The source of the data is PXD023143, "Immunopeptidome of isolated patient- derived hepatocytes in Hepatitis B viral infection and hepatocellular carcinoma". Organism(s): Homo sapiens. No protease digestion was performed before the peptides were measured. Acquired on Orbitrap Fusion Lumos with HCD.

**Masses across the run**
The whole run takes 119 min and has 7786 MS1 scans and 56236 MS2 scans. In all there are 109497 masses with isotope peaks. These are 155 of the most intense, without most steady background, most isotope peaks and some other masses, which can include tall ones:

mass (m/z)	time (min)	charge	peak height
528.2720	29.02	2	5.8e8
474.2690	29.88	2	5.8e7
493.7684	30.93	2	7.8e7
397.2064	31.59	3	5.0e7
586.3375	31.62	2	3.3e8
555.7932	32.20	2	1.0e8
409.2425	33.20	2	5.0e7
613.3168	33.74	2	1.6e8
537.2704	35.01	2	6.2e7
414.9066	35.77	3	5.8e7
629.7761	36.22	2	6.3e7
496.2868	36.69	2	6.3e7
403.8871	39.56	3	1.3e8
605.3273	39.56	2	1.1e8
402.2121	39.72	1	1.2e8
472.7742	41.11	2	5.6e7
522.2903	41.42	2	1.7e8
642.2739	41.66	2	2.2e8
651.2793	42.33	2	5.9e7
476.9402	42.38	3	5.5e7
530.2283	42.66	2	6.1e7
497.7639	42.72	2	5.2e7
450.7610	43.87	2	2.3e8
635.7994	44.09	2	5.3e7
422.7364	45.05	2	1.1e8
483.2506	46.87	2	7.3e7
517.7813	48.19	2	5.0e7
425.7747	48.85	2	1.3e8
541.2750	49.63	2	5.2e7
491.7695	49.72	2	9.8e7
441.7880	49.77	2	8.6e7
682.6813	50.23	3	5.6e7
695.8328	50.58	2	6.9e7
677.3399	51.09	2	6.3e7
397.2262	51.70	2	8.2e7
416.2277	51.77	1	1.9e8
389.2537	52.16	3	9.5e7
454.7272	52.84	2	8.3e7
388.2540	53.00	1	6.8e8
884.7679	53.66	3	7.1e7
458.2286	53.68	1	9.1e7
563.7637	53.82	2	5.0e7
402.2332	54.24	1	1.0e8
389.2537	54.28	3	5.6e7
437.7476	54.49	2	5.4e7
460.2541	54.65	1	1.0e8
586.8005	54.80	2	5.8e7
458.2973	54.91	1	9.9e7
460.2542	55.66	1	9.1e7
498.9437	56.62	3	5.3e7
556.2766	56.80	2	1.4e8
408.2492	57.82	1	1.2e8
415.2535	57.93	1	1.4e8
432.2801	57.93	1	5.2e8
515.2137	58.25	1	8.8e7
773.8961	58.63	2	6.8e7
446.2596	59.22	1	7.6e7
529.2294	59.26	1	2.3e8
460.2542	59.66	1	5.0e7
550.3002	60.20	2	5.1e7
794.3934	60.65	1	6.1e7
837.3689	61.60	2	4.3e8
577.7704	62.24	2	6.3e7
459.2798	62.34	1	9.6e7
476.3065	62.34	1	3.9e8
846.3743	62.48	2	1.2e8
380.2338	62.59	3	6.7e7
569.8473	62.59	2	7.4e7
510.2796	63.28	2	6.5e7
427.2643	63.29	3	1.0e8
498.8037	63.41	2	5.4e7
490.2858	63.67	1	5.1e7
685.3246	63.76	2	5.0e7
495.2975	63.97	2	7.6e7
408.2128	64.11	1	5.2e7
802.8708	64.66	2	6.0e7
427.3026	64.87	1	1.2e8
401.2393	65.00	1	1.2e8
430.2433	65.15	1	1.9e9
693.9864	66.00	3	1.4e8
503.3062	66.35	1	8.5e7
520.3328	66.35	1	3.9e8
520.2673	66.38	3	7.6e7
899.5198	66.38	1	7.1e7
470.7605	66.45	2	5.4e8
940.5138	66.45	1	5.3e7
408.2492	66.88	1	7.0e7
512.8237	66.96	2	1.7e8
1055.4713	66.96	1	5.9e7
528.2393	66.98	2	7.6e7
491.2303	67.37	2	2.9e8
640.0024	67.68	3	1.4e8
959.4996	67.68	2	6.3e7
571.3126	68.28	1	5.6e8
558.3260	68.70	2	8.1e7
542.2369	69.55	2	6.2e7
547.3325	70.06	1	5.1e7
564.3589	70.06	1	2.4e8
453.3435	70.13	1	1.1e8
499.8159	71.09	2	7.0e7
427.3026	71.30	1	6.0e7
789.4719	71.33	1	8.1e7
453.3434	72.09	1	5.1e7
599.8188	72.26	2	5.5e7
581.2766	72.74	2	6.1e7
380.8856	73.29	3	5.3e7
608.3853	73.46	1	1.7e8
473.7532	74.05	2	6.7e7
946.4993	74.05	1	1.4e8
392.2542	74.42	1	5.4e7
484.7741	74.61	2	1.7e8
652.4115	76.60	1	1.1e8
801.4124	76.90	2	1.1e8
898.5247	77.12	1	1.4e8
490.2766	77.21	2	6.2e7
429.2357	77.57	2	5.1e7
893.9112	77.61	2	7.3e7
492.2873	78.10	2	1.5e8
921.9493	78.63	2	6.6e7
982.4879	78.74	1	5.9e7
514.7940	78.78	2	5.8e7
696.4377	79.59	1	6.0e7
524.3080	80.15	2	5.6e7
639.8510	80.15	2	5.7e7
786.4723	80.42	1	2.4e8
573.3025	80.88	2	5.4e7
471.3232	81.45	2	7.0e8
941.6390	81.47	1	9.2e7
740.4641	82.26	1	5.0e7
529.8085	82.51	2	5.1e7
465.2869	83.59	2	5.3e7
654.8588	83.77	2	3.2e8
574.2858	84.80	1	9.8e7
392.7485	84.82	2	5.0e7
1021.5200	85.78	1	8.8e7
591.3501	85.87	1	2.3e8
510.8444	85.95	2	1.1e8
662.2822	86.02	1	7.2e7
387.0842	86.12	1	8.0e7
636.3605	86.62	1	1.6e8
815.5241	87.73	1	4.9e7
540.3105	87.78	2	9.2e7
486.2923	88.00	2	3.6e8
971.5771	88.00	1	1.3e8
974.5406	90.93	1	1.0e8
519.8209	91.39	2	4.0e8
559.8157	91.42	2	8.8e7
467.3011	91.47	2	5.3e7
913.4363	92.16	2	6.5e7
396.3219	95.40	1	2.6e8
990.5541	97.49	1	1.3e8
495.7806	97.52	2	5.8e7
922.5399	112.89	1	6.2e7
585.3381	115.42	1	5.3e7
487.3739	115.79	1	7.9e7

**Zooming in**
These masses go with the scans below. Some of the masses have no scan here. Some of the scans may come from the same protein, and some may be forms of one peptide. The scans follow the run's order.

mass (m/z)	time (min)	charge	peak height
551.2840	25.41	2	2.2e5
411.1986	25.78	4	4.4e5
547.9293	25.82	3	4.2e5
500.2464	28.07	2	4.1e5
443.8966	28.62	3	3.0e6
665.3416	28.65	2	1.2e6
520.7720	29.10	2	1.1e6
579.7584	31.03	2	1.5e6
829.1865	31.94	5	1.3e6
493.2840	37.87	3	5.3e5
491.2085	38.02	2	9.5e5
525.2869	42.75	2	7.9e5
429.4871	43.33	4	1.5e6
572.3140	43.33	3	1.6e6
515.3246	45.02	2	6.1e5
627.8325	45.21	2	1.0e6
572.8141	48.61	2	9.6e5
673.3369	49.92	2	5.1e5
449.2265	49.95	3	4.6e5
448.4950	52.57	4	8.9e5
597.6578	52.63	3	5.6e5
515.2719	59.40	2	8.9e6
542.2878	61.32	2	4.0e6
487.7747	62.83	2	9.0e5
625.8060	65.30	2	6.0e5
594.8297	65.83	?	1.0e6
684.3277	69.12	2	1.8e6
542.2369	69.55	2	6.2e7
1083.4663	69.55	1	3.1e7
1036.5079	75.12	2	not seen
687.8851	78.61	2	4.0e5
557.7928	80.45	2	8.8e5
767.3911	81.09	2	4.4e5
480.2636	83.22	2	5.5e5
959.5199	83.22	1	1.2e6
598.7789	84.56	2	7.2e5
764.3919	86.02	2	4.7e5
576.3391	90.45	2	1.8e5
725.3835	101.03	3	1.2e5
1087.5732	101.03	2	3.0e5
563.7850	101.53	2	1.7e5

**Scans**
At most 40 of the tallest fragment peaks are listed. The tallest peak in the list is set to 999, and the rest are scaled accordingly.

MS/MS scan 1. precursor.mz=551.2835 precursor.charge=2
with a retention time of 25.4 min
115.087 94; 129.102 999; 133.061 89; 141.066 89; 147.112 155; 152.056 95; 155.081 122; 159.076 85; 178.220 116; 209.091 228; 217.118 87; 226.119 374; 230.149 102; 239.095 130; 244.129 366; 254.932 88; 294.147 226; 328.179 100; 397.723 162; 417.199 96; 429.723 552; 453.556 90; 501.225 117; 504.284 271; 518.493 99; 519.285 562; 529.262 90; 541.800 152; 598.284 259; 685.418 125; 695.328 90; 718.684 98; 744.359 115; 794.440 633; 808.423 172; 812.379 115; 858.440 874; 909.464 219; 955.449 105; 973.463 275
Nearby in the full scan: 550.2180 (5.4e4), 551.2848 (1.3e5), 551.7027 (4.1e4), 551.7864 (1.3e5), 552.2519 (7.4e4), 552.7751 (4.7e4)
Interpretation: KDPQEPIM(ox)K, secure
Protein: Delta-1-pyrroline-5-carboxylate dehydrogenase, mitochondrial (ALDH4A1, P30038)
Annotation: y1-H2O at 129.102, y1 at 147.112, b2-H2O at 226.119, y2-CH4SO at 230.149, b2 at 244.129, y2 at 294.147, y7-CH4SO++ at 397.723, y7++ at 429.723, y4 at 504.284, prec-CH4SO++ at 519.285, b5 at 598.284, b6 at 695.328, y6-NH3 at 744.359, y7-CH4SO at 794.440, b7 at 808.423, y7 at 858.440, y8-CH4SO at 909.464, b8 at 955.449, y8 at 973.463

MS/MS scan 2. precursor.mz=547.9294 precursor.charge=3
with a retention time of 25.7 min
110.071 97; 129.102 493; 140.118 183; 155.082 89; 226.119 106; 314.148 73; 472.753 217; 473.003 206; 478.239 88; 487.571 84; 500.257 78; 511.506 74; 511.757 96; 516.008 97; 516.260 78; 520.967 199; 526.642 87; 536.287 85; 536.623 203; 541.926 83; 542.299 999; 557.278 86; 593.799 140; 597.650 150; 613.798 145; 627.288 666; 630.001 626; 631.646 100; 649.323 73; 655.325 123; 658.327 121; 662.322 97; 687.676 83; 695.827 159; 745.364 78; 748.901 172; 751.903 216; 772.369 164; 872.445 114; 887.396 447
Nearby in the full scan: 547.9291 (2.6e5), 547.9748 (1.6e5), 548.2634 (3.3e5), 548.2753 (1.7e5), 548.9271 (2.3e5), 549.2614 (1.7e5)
Interpretation: GGARASGTNDKPGGPHY, secure
Protein: Delta-1-pyrroline-5-carboxylate dehydrogenase, mitochondrial (ALDH4A1, P30038)
Annotation: immonium H at 110.071, y6++ at 314.148, b6 at 500.257, prec-H2O+++ at 541.926, b7 at 557.278, b14++ at 613.798, y6 at 627.288, b8 at 658.327, b15++ at 662.322, b9 at 772.369, b10 at 887.396

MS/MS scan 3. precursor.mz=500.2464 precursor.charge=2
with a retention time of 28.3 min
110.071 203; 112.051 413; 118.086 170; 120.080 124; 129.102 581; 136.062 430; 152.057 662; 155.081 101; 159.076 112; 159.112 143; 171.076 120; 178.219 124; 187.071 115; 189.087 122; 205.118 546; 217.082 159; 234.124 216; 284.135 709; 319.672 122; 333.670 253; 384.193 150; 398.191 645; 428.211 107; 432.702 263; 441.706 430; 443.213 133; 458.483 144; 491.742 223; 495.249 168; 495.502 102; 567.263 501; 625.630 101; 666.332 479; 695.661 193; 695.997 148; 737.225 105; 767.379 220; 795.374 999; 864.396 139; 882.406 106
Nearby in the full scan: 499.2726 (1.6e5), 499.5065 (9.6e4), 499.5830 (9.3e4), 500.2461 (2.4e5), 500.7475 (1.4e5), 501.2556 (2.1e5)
Interpretation: HRSADVESV, secure
Protein: Delta-1-pyrroline-5-carboxylate dehydrogenase, mitochondrial (ALDH4A1, P30038)
Annotation: immonium H at 110.071, y1 at 118.086, internal SA at 159.076, internal AD at 187.071, internal ES-CO at 189.087, y2 at 205.118, internal ES at 217.082, b5++ at 284.135, b6++ at 333.670, b7++ at 398.191, b8-H2O++ at 432.702, b8++ at 441.706, b5 at 567.263, b6 at 666.332, a7 at 767.379, b7 at 795.374, b8-H2O at 864.396, b8 at 882.406

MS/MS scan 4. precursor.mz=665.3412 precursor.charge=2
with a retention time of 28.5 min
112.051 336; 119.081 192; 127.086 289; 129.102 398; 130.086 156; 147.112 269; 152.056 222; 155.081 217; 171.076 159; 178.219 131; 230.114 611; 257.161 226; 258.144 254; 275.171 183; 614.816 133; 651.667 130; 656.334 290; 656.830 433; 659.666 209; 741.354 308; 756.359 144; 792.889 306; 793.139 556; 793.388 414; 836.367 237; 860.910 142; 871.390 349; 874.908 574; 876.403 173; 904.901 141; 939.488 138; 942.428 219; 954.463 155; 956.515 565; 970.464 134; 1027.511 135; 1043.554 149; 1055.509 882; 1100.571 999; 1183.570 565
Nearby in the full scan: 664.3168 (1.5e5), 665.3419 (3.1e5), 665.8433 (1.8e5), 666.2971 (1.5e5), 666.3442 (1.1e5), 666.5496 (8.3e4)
Interpretation: TQGSPERDALQK, secure
Protein: Delta-1-pyrroline-5-carboxylate dehydrogenase, mitochondrial (ALDH4A1, P30038)
Annotation: y1-H2O at 129.102, y1-NH3 at 130.086, y1 at 147.112, b2 at 230.114, y2-H2O at 257.161, y2-NH3 at 258.144, y2 at 275.171, y11++ at 614.816, prec-H2O++ at 656.334, prec-NH3++ at 656.830, b7 at 756.359, b8 at 871.390, y8-NH3 at 939.488, b9 at 942.428, y8 at 956.515, a10 at 1027.511, y9 at 1043.554, b10 at 1055.509, y10 at 1100.571, b11 at 1183.570

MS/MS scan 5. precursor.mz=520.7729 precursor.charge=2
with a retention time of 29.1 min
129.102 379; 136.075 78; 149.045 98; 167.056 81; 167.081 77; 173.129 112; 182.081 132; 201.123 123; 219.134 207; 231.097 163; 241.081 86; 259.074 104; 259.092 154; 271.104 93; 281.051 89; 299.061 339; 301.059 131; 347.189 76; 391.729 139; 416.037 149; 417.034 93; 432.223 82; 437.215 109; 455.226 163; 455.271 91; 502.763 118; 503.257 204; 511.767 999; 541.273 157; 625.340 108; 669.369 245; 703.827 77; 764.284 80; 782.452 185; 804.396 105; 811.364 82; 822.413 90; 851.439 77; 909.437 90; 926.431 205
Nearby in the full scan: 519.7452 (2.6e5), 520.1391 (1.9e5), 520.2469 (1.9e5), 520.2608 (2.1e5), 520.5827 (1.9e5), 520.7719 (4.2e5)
Interpretation: EEIKHGQSL, secure
Protein: Actin-binding LIM protein 3 (ABLIM3, O94929)
Annotation: y2-H2O at 201.123, y2 at 219.134, a2 at 231.097, b2-H2O at 241.081, b2 at 259.092, y3 at 347.189, y7++ at 391.729, b8++ at 455.226, prec-H2O++ at 511.767, y5 at 541.273, y6 at 669.369, y7 at 782.452, b7-H2O at 804.396, b7 at 822.413, b8 at 909.437

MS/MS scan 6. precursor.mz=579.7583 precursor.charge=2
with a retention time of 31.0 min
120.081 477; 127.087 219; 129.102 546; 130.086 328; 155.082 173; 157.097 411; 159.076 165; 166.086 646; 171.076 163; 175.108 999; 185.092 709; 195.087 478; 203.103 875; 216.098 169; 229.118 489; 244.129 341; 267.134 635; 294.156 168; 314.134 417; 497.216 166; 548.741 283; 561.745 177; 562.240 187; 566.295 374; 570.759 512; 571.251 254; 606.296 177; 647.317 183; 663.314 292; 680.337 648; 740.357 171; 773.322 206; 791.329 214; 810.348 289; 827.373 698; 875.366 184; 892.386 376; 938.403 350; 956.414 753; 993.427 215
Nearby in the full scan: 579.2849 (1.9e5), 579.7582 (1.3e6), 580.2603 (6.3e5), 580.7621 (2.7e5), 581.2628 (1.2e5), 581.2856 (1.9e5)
Interpretation: TTEM(ox)NGKNTF, secure
Protein: NADH dehydrogenase [ubiquinone] 1 alpha subcomplex subunit 12 (NDUFA12, Q9UI09)
Annotation: immonium F at 120.081, y1 at 166.086, a2 at 175.108, b2-H2O at 185.092, b2 at 203.103, internal NT at 216.098, y2 at 267.134, b3-H2O at 314.134, b9++ at 497.216, y5 at 566.295, prec-H2O++ at 570.759, prec-NH3++ at 571.251, y6-NH3 at 663.314, y6 at 680.337, y7-NH3 at 810.348, y7 at 827.373, b8 at 892.386, y8-H2O at 938.403, y8 at 956.414, b9 at 993.427

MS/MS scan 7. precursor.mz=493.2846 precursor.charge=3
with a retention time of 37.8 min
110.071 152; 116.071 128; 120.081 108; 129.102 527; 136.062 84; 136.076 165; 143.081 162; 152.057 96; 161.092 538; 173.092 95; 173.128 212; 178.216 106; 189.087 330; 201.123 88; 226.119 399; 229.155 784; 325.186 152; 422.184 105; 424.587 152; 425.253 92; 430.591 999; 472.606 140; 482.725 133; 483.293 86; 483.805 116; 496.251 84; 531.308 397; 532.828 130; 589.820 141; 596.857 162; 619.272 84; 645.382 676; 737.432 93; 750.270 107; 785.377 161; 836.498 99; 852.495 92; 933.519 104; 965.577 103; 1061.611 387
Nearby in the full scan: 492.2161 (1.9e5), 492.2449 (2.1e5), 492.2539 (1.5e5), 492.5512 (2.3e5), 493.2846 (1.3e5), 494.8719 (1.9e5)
Interpretation: TSPQVIKETHKPL, secure
Protein: Delta-1-pyrroline-5-carboxylate dehydrogenase, mitochondrial (ALDH4A1, P30038)
Annotation: immonium H at 110.071, a2 at 161.092, b2 at 189.087, y2 at 229.155, internal PQV at 325.186, y11+++ at 430.591, y8++ at 483.293, internal KETH at 496.251, y9++ at 532.828, y10++ at 596.857, y11++ at 645.382, y7 at 852.495, y8 at 965.577

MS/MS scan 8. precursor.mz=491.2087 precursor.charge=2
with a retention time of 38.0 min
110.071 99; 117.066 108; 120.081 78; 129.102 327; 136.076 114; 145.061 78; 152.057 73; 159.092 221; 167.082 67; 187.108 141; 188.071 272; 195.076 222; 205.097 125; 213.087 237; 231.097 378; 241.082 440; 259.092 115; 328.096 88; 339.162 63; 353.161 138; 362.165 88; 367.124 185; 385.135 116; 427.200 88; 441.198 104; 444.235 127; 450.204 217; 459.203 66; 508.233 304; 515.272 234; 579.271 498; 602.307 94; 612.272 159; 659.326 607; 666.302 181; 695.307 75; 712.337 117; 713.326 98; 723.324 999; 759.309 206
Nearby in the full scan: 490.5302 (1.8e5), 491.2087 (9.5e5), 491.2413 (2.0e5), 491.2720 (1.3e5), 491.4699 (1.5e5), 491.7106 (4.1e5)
Interpretation: EEGSARM(ox)W, secure
Protein: Cytochrome c oxidase subunit 6A1, mitochondrial (COX6A1, P12074)
Annotation: internal GS-CO at 117.066, internal GS at 145.061, immonium W at 159.092, y1 at 205.097, a2 at 231.097, b2-H2O at 241.082, b2 at 259.092, y6-H2O++ at 353.161, y6++ at 362.165, b4-H2O at 385.135, y3-CH4SO at 444.235, y3 at 508.233, y4-CH4SO at 515.272, y4 at 579.271, y5-CH4SO at 602.307, b6-H2O at 612.272, y6-CH4SO at 659.326, y5 at 666.302, y6 at 723.324, b7-H2O at 759.309

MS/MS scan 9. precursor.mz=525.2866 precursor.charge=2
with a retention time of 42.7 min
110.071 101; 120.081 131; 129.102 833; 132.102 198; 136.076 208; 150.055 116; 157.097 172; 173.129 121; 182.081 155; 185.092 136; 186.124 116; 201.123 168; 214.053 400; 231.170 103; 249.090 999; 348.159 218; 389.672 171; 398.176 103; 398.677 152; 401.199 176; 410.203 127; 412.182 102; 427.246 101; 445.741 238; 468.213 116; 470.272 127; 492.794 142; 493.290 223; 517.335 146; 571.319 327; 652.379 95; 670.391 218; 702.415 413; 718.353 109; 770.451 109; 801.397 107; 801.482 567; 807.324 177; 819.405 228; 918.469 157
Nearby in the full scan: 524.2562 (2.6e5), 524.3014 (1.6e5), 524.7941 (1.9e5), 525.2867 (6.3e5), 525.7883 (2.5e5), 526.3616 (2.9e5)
Interpretation: TM(ox)VGQGKTVI, secure
Protein: Delta-1-pyrroline-5-carboxylate dehydrogenase, mitochondrial (ALDH4A1, P30038)
Annotation: internal VG-CO at 129.102, y1 at 132.102, internal VG at 157.097, internal TV-CO at 173.129, b2-CH4SO at 185.092, internal GK at 186.124, internal TV at 201.123, y2 at 231.170, b2 at 249.090, b3 at 348.159, b8-H2O++ at 401.199, b8++ at 410.203, prec-CH4SO++ at 493.290, y5 at 517.335, y7 at 702.415, b7 at 718.353, b8-H2O at 801.397, y8 at 801.482, b8 at 819.405, b9 at 918.469

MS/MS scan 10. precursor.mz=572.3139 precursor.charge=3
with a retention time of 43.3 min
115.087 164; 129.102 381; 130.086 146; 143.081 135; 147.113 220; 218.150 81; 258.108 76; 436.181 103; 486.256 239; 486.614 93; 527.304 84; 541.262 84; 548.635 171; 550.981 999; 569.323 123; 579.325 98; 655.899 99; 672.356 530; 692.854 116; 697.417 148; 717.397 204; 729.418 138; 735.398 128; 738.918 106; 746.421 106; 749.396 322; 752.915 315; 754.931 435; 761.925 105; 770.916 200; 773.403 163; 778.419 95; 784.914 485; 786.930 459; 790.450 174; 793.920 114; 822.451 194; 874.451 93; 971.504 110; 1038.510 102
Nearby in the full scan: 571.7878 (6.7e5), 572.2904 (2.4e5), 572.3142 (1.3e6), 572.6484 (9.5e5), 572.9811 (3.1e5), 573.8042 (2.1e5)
Interpretation: AADM(ox)LSGPRRAEILAK, probable
Protein: Delta-1-pyrroline-5-carboxylate dehydrogenase, mitochondrial (ALDH4A1, P30038)
Annotation: a2 at 115.087, y1-H2O at 129.102, y1-NH3 at 130.086, b2 at 143.081, y1 at 147.113, y2 at 218.150, b3 at 258.108, y13+++ at 486.614, b6-CH4SO at 541.262, y15+++ at 548.635, prec-CH4SO+++ at 550.981, y12++ at 655.899, b13++ at 692.854, y13-CH4SO++ at 697.417, y13++ at 729.418, b14++ at 749.396, y14-CH4SO++ at 754.931, y14-NH3++ at 778.419, b15++ at 784.914, y14++ at 786.930, y15-CH4SO++ at 790.450, y15++ at 822.451
Probably co-isolated: NGPTTPEADKI (2+), giving y6 at 672.356, y7 at 773.403, y8 at 874.451, y9 at 971.504

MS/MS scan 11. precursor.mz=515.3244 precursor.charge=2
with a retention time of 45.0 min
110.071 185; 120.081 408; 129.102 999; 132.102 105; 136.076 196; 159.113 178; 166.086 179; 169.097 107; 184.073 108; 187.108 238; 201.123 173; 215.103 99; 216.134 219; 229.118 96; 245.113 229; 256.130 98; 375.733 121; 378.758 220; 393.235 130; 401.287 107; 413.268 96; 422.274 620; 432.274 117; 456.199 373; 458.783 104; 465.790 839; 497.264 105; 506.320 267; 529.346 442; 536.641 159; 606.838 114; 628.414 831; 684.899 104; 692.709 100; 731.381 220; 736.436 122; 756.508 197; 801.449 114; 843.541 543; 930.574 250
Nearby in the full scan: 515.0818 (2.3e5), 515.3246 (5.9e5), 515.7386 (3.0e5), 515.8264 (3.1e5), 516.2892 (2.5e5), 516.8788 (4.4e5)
Interpretation: VSSKVQRLL, secure
Protein: Rho GTPase-activating protein 10 (ARHGAP10, A1A4S6)
Annotation: y1 at 132.102, a2 at 159.113, b2-H2O at 169.097, b2 at 187.108, internal SK at 216.134, b3-H2O at 256.130, y6++ at 378.758, b7++ at 393.235, y3 at 401.287, y7-H2O++ at 413.268, y7++ at 422.274, y8++ at 465.790, prec-H2O++ at 506.320, y4 at 529.346, y5 at 628.414, y6 at 756.508, y7 at 843.541, y8 at 930.574

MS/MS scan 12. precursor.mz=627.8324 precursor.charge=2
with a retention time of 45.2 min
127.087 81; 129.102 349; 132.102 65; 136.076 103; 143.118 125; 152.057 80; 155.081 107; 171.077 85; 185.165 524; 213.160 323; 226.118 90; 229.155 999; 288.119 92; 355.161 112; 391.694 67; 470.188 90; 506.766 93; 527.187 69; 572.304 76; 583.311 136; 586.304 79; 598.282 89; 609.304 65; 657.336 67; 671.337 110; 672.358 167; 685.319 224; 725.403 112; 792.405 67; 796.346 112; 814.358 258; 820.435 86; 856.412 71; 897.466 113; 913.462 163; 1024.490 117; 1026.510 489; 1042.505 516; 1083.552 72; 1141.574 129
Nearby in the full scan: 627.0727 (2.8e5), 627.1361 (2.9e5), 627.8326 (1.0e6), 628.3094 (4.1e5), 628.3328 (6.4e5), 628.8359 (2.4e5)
Interpretation: IVESKDPQEPI, secure
Protein: Delta-1-pyrroline-5-carboxylate dehydrogenase, mitochondrial (ALDH4A1, P30038)
Annotation: y1 at 132.102, a2 at 185.165, b2 at 213.160, internal PQ at 226.118, y2 at 229.155, internal PQE at 355.161, internal DPQE at 470.188, y5 at 583.311, b6 at 672.358, b8 at 897.466, y8 at 913.462, y9-H2O at 1024.490, b9 at 1026.510, y9 at 1042.505, y10 at 1141.574

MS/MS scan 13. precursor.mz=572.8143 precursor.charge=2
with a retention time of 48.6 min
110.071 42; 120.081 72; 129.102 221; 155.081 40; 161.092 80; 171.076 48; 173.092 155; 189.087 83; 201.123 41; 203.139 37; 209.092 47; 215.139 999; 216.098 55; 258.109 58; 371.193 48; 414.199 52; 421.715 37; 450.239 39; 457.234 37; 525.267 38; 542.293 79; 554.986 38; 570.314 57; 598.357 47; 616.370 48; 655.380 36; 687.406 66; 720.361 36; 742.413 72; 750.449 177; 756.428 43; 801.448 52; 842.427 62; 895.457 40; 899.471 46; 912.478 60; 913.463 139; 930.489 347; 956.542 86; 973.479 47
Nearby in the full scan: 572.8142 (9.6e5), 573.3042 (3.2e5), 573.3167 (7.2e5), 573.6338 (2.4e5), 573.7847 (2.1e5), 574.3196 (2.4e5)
Interpretation: TSSLKVANEPV, secure
Protein: Delta-1-pyrroline-5-carboxylate dehydrogenase, mitochondrial (ALDH4A1, P30038)
Annotation: a2 at 161.092, b2-H2O at 171.076, b2 at 189.087, internal SL at 201.123, y2 at 215.139, b3-H2O at 258.109, b4-H2O at 371.193, internal VANE at 414.199, b9-NH3++ at 457.234, b6-H2O at 598.357, b6 at 616.370, b7 at 687.406, y7 at 756.428, b8 at 801.448, b9-H2O at 912.478, b9-NH3 at 913.463, b9 at 930.489, y9 at 956.542

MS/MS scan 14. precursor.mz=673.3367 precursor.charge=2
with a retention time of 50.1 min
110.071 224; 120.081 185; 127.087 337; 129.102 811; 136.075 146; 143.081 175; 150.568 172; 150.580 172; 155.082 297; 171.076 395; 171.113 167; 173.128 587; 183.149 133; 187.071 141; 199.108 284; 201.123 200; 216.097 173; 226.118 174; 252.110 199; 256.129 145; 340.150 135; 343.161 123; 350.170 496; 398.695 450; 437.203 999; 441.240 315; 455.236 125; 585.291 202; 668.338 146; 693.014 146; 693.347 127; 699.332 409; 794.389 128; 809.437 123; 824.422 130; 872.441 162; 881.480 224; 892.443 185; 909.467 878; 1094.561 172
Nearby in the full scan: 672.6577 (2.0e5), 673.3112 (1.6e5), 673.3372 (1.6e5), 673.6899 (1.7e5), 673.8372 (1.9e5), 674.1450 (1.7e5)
Interpretation: HNPHVNPLPTGY, secure
Protein: Cytochrome c oxidase subunit 6A1, mitochondrial (COX6A1, P12074)
Annotation: immonium H at 110.071, immonium Y at 136.075, internal PT-CO at 171.113, internal PT at 199.108, b2 at 252.110, internal PTG at 256.129, y3 at 340.150, b6++ at 350.170, b7++ at 398.695, y4 at 437.203, b8++ at 455.236, b5 at 585.291, b6 at 699.332, b8-NH3 at 892.443, b8 at 909.467, y10 at 1094.561

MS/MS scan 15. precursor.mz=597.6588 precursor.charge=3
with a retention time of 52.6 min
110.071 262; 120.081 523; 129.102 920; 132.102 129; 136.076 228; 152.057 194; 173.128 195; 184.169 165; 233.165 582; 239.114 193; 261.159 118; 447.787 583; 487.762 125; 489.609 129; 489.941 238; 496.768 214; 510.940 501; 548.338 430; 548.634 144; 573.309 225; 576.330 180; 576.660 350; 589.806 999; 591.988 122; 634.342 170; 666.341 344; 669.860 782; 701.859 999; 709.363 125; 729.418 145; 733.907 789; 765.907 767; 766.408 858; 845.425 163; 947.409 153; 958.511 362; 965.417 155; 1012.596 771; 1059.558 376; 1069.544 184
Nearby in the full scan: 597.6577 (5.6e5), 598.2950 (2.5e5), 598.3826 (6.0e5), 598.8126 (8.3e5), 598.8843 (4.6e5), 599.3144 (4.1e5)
Interpretation: FLKAADM(ox)LSGPRRAEI, probable
Protein: Delta-1-pyrroline-5-carboxylate dehydrogenase, mitochondrial (ALDH4A1, P30038)
Annotation: immonium F at 120.081, y1 at 132.102, a2 at 233.165, b2 at 261.159, y14+++ at 510.940, y15+++ at 548.634, y10++ at 573.309, y12-CH4SO++ at 634.342, y12++ at 666.341, y13-CH4SO++ at 669.860, y13++ at 701.859, b14++ at 765.907, b14++ isotope at 766.408

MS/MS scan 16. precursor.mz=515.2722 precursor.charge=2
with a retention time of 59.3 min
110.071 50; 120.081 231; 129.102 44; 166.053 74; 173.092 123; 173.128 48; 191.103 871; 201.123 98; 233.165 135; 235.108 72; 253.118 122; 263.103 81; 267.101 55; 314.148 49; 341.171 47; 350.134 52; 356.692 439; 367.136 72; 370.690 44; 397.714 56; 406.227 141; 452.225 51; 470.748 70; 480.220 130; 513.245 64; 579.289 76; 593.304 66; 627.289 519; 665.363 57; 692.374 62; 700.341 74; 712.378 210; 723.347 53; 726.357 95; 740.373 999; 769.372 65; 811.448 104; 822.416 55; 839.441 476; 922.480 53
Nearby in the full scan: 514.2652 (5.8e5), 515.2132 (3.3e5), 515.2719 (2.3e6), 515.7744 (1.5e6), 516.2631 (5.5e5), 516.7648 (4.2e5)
Interpretation: FLDHNIVTA, secure
Protein: Claudin-5 (CLDN5, O00501)
Annotation: immonium H at 110.071, immonium F at 120.081, y2-H2O at 173.092, internal VT-CO at 173.128, y2 at 191.103, internal VT at 201.123, a2 at 233.165, b5++ at 314.148, internal DHN at 367.136, b6++ at 370.690, b8++ at 470.748, internal LDHN at 480.220, b4 at 513.245, b5 at 627.289, a6 at 712.378, b6-NH3 at 723.347, b6 at 740.373, a7 at 811.448, b7-NH3 at 822.416, b7 at 839.441, b8-H2O at 922.480

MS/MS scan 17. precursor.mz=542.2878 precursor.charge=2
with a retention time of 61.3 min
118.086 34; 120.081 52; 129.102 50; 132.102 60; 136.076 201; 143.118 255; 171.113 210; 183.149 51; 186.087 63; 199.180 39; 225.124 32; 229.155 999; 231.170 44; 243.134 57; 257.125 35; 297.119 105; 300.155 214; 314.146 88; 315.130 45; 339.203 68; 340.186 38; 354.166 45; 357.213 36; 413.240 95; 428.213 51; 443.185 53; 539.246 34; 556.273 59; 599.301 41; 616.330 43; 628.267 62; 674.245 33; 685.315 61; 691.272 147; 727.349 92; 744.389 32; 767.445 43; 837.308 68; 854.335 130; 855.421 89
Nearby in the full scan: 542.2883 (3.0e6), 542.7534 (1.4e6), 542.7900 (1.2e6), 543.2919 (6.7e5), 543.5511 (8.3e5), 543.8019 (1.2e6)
Interpretation: AVELEGQQPI, secure
Protein: Delta-1-pyrroline-5-carboxylate dehydrogenase, mitochondrial (ALDH4A1, P30038)
Annotation: y1 at 132.102, a2 at 143.118, b2 at 171.113, internal GQ at 186.087, internal EL-H2O at 225.124, y2 at 229.155, internal EL at 243.134, internal QQ at 257.125, internal EGQ-H2O at 297.119, b3 at 300.155, internal GQQ at 314.146, internal EGQ at 315.130, y3-H2O at 339.203, y3-NH3 at 340.186, y3 at 357.213, b4 at 413.240, internal LEGQ at 428.213, internal EGQQ at 443.185, b6 at 599.301, b8 at 855.421

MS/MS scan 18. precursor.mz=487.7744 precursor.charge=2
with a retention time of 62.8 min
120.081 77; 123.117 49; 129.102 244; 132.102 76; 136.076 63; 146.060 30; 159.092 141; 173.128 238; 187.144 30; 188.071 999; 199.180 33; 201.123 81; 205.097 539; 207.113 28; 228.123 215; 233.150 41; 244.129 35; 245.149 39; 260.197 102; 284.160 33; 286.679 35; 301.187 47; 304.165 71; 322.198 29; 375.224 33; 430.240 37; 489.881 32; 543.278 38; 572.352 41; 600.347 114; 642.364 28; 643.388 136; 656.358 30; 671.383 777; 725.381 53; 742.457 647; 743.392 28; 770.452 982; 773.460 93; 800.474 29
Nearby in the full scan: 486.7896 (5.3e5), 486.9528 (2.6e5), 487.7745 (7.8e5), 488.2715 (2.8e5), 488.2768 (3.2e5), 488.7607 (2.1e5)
Interpretation: SSVRAVAVW, secure
Protein: tRNA (34-2'-O)-methyltransferase regulator WDR6 (WDR6, Q9NNW5)
Annotation: immonium W at 159.092, y1 at 205.097, b4-NH3++ at 207.113, y2 at 304.165, b4 at 430.240, a6 at 572.352, b6 at 600.347, a7 at 643.388, b7 at 671.383, a8 at 742.457, b8 at 770.452, y7 at 800.474

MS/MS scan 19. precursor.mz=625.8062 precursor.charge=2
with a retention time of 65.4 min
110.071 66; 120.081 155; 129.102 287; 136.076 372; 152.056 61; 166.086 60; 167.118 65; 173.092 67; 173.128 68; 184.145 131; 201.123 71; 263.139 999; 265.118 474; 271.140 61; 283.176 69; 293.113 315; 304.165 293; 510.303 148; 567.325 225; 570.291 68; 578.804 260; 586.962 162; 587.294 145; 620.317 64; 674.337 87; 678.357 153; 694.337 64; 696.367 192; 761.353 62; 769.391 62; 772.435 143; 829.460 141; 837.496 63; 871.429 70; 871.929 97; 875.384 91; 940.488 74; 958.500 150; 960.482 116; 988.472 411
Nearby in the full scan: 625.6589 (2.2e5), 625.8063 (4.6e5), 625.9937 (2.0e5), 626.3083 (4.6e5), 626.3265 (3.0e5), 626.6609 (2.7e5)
Interpretation: YEEGPGKNLPF, secure
Protein: Cytochrome c oxidase subunit 7C, mitochondrial (COX7C, P15954)
Annotation: immonium F at 120.081, immonium Y at 136.076, y1 at 166.086, y2 at 263.139, a2 at 265.118, internal PGK at 283.176, b2 at 293.113, internal PGKNL at 510.303, b7 at 761.353, y7 at 772.435, y8 at 829.460, b8 at 875.384, y9-H2O at 940.488, y9 at 958.500, a9 at 960.482, b9 at 988.472

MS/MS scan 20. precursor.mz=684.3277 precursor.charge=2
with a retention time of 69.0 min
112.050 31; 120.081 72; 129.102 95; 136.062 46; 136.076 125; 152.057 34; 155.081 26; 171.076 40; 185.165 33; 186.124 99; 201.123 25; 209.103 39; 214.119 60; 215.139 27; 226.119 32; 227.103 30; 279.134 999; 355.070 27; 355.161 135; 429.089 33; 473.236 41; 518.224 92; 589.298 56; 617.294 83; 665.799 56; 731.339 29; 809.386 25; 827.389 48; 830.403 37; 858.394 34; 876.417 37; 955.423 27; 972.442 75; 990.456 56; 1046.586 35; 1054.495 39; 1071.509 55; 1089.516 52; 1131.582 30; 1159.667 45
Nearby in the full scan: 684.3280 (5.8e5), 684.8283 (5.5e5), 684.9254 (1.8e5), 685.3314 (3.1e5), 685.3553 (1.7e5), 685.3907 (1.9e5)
Interpretation: NVTGTPEQYVPY, probable
Protein: NADH dehydrogenase [ubiquinone] 1 alpha subcomplex subunit 12 (NDUFA12, Q9UI09)
Annotation: immonium Y at 136.076, a2 at 186.124, internal VT at 201.123, b2 at 214.119, internal PE at 227.103, y2 at 279.134, b4-NH3 at 355.161, b5 at 473.236, internal PEQY at 518.224, internal PEQYV at 617.294, b8-H2O at 809.386, b8 at 827.389, b9-H2O at 972.442, b9 at 990.456, b10-H2O at 1071.509, b10 at 1089.516

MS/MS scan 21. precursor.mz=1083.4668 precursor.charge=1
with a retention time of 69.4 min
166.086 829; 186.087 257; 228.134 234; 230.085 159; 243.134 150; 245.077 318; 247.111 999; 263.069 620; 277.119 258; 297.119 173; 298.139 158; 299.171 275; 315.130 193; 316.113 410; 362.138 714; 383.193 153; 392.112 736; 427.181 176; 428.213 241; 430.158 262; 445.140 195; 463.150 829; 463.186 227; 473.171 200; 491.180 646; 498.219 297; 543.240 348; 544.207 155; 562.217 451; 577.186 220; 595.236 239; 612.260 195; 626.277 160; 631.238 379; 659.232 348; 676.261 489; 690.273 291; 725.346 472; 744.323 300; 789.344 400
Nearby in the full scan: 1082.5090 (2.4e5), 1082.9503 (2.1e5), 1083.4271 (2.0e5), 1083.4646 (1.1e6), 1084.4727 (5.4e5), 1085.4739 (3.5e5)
Interpretation: VM(ox)DEANLEF, secure
Protein: Solute carrier organic anion transporter family member 1B3 (SLCO1B3, Q9NPD5) (or a close relative)
Annotation: y1 at 166.086, b2 at 247.111, y2-H2O at 277.119, internal EAN-H2O at 297.119, b3-CH4SO at 298.139, internal ANL at 299.171, internal EAN at 315.130, internal DEA at 316.113, b3 at 362.138, internal M(ox)DE at 392.112, b4-CH4SO at 427.181, internal EANL at 428.213, internal DEAN at 430.158, internal M(ox)DEA at 463.150, a4 at 463.186, b4-H2O at 473.171, b4 at 491.180, b5-CH4SO at 498.219, b5-H2O at 544.207, b5 at 562.217, b6-CH4SO at 612.260, b6-NH3 at 659.232, b6 at 676.261, b7-CH4SO at 725.346, b7 at 789.344

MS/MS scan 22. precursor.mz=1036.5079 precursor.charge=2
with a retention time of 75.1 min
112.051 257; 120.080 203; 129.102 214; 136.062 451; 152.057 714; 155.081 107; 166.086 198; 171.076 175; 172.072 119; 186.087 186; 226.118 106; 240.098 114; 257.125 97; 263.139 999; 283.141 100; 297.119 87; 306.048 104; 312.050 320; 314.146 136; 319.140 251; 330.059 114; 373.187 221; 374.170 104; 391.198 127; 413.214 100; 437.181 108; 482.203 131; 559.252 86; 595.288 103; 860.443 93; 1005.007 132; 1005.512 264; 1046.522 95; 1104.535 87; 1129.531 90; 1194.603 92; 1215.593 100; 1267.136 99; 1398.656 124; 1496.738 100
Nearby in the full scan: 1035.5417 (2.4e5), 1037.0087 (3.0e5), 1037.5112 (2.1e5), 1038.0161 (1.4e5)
Interpretation: GNFYINDKSTGSIVGQQPF, probable
Protein: Delta-1-pyrroline-5-carboxylate dehydrogenase, mitochondrial (ALDH4A1, P30038)
Annotation: immonium F at 120.080, y1 at 166.086, b2 at 172.072, y2 at 263.139, internal GQQ at 314.146, b3 at 319.140, y3-H2O at 373.187, y3-NH3 at 374.170, y3 at 391.198, internal VGQQ at 413.214, b4 at 482.203, y5-NH3 at 559.252, b5 at 595.288, b14 at 1496.738

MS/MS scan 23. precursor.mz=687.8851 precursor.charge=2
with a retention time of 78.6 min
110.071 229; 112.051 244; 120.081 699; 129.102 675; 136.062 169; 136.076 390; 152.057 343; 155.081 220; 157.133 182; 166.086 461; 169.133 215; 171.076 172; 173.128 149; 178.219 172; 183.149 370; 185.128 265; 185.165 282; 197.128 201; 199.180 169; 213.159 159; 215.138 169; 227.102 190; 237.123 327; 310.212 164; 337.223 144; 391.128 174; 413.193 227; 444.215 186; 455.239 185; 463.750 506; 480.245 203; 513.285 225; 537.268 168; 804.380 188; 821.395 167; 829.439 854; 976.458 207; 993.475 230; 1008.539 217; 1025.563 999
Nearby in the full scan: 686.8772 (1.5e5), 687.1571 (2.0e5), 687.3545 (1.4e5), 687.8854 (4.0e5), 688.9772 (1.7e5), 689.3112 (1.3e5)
Interpretation: SSLKVANEPVLAF, probable
Protein: Delta-1-pyrroline-5-carboxylate dehydrogenase, mitochondrial (ALDH4A1, P30038)
Annotation: immonium F at 120.081, y1 at 166.086, y2 at 237.123, internal PVL at 310.212, b9-NH3++ at 455.239, b9++ at 463.750, b10++ at 513.285, b8 at 829.439, b10-NH3 at 1008.539, b10 at 1025.563

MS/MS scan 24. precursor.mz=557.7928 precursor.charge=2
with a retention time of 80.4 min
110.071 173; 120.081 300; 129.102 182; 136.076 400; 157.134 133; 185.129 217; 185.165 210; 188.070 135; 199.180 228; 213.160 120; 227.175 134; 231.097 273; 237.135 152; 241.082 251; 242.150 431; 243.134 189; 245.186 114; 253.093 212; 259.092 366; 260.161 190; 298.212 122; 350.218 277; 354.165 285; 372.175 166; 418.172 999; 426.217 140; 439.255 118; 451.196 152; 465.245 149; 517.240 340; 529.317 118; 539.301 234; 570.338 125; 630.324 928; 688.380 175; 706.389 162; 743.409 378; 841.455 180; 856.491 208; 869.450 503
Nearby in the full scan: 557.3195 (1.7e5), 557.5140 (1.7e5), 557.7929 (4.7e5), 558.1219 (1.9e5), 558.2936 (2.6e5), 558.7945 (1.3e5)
Interpretation: EELILVHDF, secure
Protein: Ankyrin repeat domain-containing protein SOWAHD (SOWAHD, A6NJG2)
Annotation: immonium H at 110.071, immonium F at 120.081, internal LV-CO at 185.165, internal LI-CO at 199.180, internal LV at 213.160, internal LI at 227.175, a2 at 231.097, internal VH at 237.135, b2-H2O at 241.082, internal EL at 243.134, internal HD at 253.093, b2 at 259.092, internal LVH at 350.218, b3-H2O at 354.165, b3 at 372.175, y3 at 418.172, internal LVHD at 465.245, y4 at 517.240, y5 at 630.324, y6 at 743.409, y7 at 856.491

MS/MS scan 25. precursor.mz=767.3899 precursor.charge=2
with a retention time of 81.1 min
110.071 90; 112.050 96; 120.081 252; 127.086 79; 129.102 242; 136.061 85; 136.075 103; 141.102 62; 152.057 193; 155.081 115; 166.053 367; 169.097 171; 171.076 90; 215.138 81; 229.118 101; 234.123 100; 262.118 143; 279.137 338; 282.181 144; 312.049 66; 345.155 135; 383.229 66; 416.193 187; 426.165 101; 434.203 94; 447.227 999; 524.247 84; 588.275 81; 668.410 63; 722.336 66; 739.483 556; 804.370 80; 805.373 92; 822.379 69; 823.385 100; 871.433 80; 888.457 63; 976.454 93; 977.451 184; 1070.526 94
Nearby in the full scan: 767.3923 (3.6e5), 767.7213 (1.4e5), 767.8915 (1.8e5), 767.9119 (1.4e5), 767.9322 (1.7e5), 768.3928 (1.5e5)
Interpretation: NFTAIGGNLAGAPALM(ox), probable
Protein: Delta-1-pyrroline-5-carboxylate dehydrogenase, mitochondrial (ALDH4A1, P30038)
Annotation: immonium F at 120.081, internal AP-CO at 141.102, y1 at 166.053, internal AP at 169.097, y2-CH4SO at 215.138, a2 at 234.123, b2 at 262.118, y2 at 279.137, internal PAL at 282.181, b3-H2O at 345.155, y4-CH4SO at 383.229, b4-H2O at 416.193, b4 at 434.203, y4 at 447.227, b9-NH3 at 871.433, b9 at 888.457, b12-NH3 at 1070.526

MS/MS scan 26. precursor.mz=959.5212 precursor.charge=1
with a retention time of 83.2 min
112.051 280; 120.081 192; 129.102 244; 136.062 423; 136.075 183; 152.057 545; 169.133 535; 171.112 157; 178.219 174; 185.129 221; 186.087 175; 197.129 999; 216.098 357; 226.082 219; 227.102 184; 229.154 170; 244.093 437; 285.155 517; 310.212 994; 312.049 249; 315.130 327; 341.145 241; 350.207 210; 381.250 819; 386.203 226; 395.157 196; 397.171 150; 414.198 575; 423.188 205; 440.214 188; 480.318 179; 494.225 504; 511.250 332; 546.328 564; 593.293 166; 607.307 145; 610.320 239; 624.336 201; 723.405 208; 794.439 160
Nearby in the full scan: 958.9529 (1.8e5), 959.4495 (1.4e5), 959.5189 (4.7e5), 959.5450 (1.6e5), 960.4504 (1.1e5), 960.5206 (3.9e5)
Interpretation: VANEPVLAF, secure
Protein: Delta-1-pyrroline-5-carboxylate dehydrogenase, mitochondrial (ALDH4A1, P30038)
Annotation: immonium F at 120.081, b2 at 171.112, b3 at 285.155, internal PVL at 310.212, internal ANE at 315.130, internal NEP at 341.145, y3 at 350.207, internal PVLA at 381.250, a4 at 386.203, b4-NH3 at 397.171, b4 at 414.198, internal NEPV at 440.214, b5-NH3 at 494.225, b5 at 511.250, y5 at 546.328, b6-NH3 at 593.293, b6 at 610.320, b7 at 723.405, b8 at 794.439

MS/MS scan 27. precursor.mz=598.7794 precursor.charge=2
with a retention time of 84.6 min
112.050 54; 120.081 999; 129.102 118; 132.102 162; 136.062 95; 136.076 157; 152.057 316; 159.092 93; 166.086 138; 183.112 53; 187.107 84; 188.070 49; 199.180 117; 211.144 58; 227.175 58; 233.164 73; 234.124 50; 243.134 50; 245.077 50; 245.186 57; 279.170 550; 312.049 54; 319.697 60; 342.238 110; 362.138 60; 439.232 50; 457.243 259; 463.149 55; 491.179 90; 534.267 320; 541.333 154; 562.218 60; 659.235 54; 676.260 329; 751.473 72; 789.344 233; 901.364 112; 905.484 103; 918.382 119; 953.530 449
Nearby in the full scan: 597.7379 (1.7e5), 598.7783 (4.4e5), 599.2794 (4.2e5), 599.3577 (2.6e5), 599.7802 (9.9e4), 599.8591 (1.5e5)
Compared with scan 21, this peptide measures about 113.08 Da heavier. The peaks in common include scan 21's b3, b4, b5, b6 and b7. Shifted by that mass: that scan's y1 to 279.170 (y2 here).
Interpretation: VM(ox)DEANLEFL, secure
Protein: Solute carrier organic anion transporter family member 1B3 (SLCO1B3, Q9NPD5) (or a close relative)
Annotation: immonium F at 120.081, y1 at 132.102, b2-CH4SO at 183.112, internal LE at 243.134, internal DE at 245.077, y2 at 279.170, b3 at 362.138, internal M(ox)DEA at 463.149, b4 at 491.179, b5 at 562.218, b6-NH3 at 659.235, b6 at 676.260, b7 at 789.344, b8-NH3 at 901.364, b8 at 918.382

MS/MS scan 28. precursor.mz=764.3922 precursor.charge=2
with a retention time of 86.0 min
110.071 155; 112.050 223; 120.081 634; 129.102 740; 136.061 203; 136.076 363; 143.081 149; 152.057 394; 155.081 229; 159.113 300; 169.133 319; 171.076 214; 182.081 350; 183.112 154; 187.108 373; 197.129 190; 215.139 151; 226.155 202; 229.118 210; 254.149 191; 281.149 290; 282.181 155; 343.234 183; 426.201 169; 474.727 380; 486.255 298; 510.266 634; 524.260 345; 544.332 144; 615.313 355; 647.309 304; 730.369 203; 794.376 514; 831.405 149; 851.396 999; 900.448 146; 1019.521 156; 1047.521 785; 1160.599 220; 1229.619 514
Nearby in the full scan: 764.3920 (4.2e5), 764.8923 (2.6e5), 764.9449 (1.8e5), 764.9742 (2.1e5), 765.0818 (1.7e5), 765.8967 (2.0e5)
Interpretation: M(ox)KEEIFGPVLSVY, secure
Protein: Delta-1-pyrroline-5-carboxylate dehydrogenase, mitochondrial (ALDH4A1, P30038)
Annotation: immonium F at 120.081, immonium Y at 136.076, internal GP at 155.081, internal SV-CO at 159.113, internal PV-CO at 169.133, y1 at 182.081, internal SV at 187.108, internal PV at 197.129, internal GPV at 254.149, y2 at 281.149, b7++ at 426.201, b8++ at 474.727, b9++ at 524.260, b11-H2O++ at 615.313, b5 at 647.309, b6 at 794.376, b7 at 851.396, a9 at 1019.521, b9 at 1047.521, b10 at 1160.599, b11-H2O at 1229.619

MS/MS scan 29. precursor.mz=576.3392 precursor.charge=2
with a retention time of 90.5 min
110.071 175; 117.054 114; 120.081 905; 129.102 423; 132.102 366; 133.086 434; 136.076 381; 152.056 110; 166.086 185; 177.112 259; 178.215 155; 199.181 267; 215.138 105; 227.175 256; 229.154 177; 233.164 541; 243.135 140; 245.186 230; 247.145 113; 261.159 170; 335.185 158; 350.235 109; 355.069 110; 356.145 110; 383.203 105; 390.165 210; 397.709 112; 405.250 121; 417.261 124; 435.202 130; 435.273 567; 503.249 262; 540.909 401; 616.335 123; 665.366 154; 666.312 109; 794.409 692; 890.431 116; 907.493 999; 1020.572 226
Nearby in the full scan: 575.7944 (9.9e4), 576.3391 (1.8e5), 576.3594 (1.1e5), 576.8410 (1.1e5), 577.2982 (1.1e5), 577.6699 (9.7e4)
Interpretation: KIYPYELLL, secure
Protein: Actin-binding LIM protein 3 (ABLIM3, O94929)
Annotation: y1 at 132.102, immonium Y at 136.076, y2-H2O at 227.175, y2 at 245.186, internal PYE at 390.165, b6++ at 397.709, b3 at 405.250, internal PYEL at 503.249, internal PYELL at 616.335, b5 at 665.366, b6 at 794.409, b7 at 907.493, b8 at 1020.572

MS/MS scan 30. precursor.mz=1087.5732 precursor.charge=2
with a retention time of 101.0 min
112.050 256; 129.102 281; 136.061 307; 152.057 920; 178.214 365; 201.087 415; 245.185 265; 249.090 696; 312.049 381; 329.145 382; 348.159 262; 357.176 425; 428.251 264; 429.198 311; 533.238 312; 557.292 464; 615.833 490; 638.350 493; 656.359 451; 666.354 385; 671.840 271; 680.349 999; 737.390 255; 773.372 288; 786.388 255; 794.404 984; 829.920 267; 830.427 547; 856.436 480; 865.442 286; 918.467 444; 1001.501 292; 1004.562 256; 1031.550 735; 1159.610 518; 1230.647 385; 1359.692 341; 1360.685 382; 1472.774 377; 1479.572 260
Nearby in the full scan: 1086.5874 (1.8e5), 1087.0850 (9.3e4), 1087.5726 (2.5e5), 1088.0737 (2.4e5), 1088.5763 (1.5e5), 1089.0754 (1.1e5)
Compared with scan 9, this peptide measures about 1124.57 Da heavier. Recurring here: that scan's b2, b3 and b9.
Interpretation: TM(ox)VGQGKTVIQAEIDAAAELI, secure
Protein: Delta-1-pyrroline-5-carboxylate dehydrogenase, mitochondrial (ALDH4A1, P30038)
Annotation: internal AE at 201.087, y2 at 245.185, b2 at 249.090, internal QAE at 329.145, b3 at 348.159, internal AEID at 429.198, b5 at 533.238, b12++ at 615.833, b13-NH3++ at 671.840, b13++ at 680.349, b15++ at 794.404, b16++ at 829.920, b17-H2O++ at 856.436, b17++ at 865.442, b9 at 918.467, b10 at 1031.550, b11 at 1159.610, b12 at 1230.647, b13 at 1359.692, b13 isotope at 1360.685, b14 at 1472.774

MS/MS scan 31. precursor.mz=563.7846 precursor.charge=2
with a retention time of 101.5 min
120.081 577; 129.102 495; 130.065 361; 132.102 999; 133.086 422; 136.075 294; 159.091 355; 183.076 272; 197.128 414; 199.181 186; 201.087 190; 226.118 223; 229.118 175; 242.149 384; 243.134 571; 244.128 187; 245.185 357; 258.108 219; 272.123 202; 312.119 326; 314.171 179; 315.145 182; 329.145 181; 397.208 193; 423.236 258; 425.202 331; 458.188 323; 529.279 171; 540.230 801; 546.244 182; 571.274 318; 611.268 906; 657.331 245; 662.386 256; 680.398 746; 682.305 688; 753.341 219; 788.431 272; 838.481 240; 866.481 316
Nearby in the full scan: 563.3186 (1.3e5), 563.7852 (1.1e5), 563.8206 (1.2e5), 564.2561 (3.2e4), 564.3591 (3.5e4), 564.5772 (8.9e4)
Relative to scan 30, this peptide measures about 1047.58 Da lighter. Recurring here: that scan's y2. Moved by the same mass: that scan's b12 to 183.076 (b2 here), b13 to 312.119 (b3 here), b14 to 425.202 (b4 here).
Interpretation: (pyro)-QAEIDAAAELI, secure
Protein: Delta-1-pyrroline-5-carboxylate dehydrogenase, mitochondrial (ALDH4A1, P30038)
Annotation: y1 at 132.102, b2 at 183.076, y2 at 245.185, internal DAA at 258.108, internal AAE at 272.123, b3 at 312.119, internal AEI at 314.171, internal DAAA at 329.145, a4 at 397.208, b4 at 425.202, b5 at 540.230, b6 at 611.268, b7 at 682.305, b8 at 753.341

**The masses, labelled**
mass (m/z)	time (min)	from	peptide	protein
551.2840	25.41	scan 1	KDPQEPIM(ox)K	ALDH4A1
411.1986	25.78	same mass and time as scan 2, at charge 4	GGARASGTNDKPGGPHY	ALDH4A1
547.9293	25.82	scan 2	GGARASGTNDKPGGPHY	ALDH4A1
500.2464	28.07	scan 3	HRSADVESV	ALDH4A1
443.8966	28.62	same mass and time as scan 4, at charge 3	TQGSPERDALQK	ALDH4A1
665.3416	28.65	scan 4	TQGSPERDALQK	ALDH4A1
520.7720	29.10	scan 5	EEIKHGQSL	ABLIM3
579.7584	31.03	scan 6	TTEM(ox)NGKNTF	NDUFA12
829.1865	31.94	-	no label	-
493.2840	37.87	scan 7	TSPQVIKETHKPL	ALDH4A1
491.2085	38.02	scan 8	EEGSARM(ox)W	COX6A1
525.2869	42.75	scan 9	TM(ox)VGQGKTVI	ALDH4A1
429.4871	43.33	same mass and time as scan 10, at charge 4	AADM(ox)LSGPRRAEILAK	ALDH4A1
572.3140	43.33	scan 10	AADM(ox)LSGPRRAEILAK	ALDH4A1
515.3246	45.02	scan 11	VSSKVQRLL	ARHGAP10
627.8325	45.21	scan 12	IVESKDPQEPI	ALDH4A1
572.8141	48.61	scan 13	TSSLKVANEPV	ALDH4A1
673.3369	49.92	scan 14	HNPHVNPLPTGY	COX6A1
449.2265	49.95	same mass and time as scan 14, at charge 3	HNPHVNPLPTGY	COX6A1
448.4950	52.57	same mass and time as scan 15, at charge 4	FLKAADM(ox)LSGPRRAEI	ALDH4A1
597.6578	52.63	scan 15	FLKAADM(ox)LSGPRRAEI	ALDH4A1
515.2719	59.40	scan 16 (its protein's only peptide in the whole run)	FLDHNIVTA	CLDN5 (rests on one peptide)
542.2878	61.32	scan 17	AVELEGQQPI	ALDH4A1
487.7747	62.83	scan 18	SSVRAVAVW	WDR6
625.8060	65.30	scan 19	YEEGPGKNLPF	COX7C
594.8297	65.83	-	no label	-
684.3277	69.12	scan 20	NVTGTPEQYVPY	NDUFA12
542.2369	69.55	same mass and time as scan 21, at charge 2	VM(ox)DEANLEF	SLCO1B3 (or a close relative)
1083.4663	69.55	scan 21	VM(ox)DEANLEF	SLCO1B3 (or a close relative)
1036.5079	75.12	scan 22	GNFYINDKSTGSIVGQQPF	ALDH4A1
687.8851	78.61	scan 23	SSLKVANEPVLAF	ALDH4A1
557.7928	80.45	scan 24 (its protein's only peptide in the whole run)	EELILVHDF	SOWAHD (rests on one peptide)
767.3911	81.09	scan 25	NFTAIGGNLAGAPALM(ox)	ALDH4A1
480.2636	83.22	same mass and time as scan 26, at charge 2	VANEPVLAF	ALDH4A1
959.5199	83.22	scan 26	VANEPVLAF	ALDH4A1
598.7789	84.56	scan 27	VM(ox)DEANLEFL	SLCO1B3 (or a close relative)
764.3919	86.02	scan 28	M(ox)KEEIFGPVLSVY	ALDH4A1
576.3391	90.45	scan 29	KIYPYELLL	ABLIM3
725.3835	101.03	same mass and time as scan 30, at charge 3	TM(ox)VGQGKTVIQAEIDAAAELI	ALDH4A1
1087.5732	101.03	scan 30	TM(ox)VGQGKTVIQAEIDAAAELI	ALDH4A1
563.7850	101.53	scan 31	(pyro)-QAEIDAAAELI	ALDH4A1

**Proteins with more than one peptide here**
- Scans 1, 2, 3, 4, 7, 9, 10, 12, 13, 15, 17, 22, 23, 25, 26, 28, 30 and 31: 18 peptides of Delta-1-pyrroline-5-carboxylate dehydrogenase, mitochondrial (ALDH4A1, P30038). These scans cover residues 27-52, 128-167, 177-186, 211-226, 324-332, 433-456, 502-537 and 542-554 of its 563 residues.
- Scans 5 and 29: 2 peptides of Actin-binding LIM protein 3 (ABLIM3, O94929). These scans cover residues 156-164 and 619-627 of its 683 residues.
- Scans 6 and 20: 2 peptides of NADH dehydrogenase [ubiquinone] 1 alpha subcomplex subunit 12 (NDUFA12, Q9UI09). These scans cover residues 65-74 and 116-127 of its 145 residues.
- Scans 8 and 14: 2 peptides of Cytochrome c oxidase subunit 6A1, mitochondrial (COX6A1, P12074). These scans cover residues 31-38 and 95-106 of its 109 residues.
- Scans 21 and 27: 2 peptides of Solute carrier organic anion transporter family member 1B3 (SLCO1B3, Q9NPD5). These scans cover residues 665-674 of its 702 residues. Each could also come from a close relative.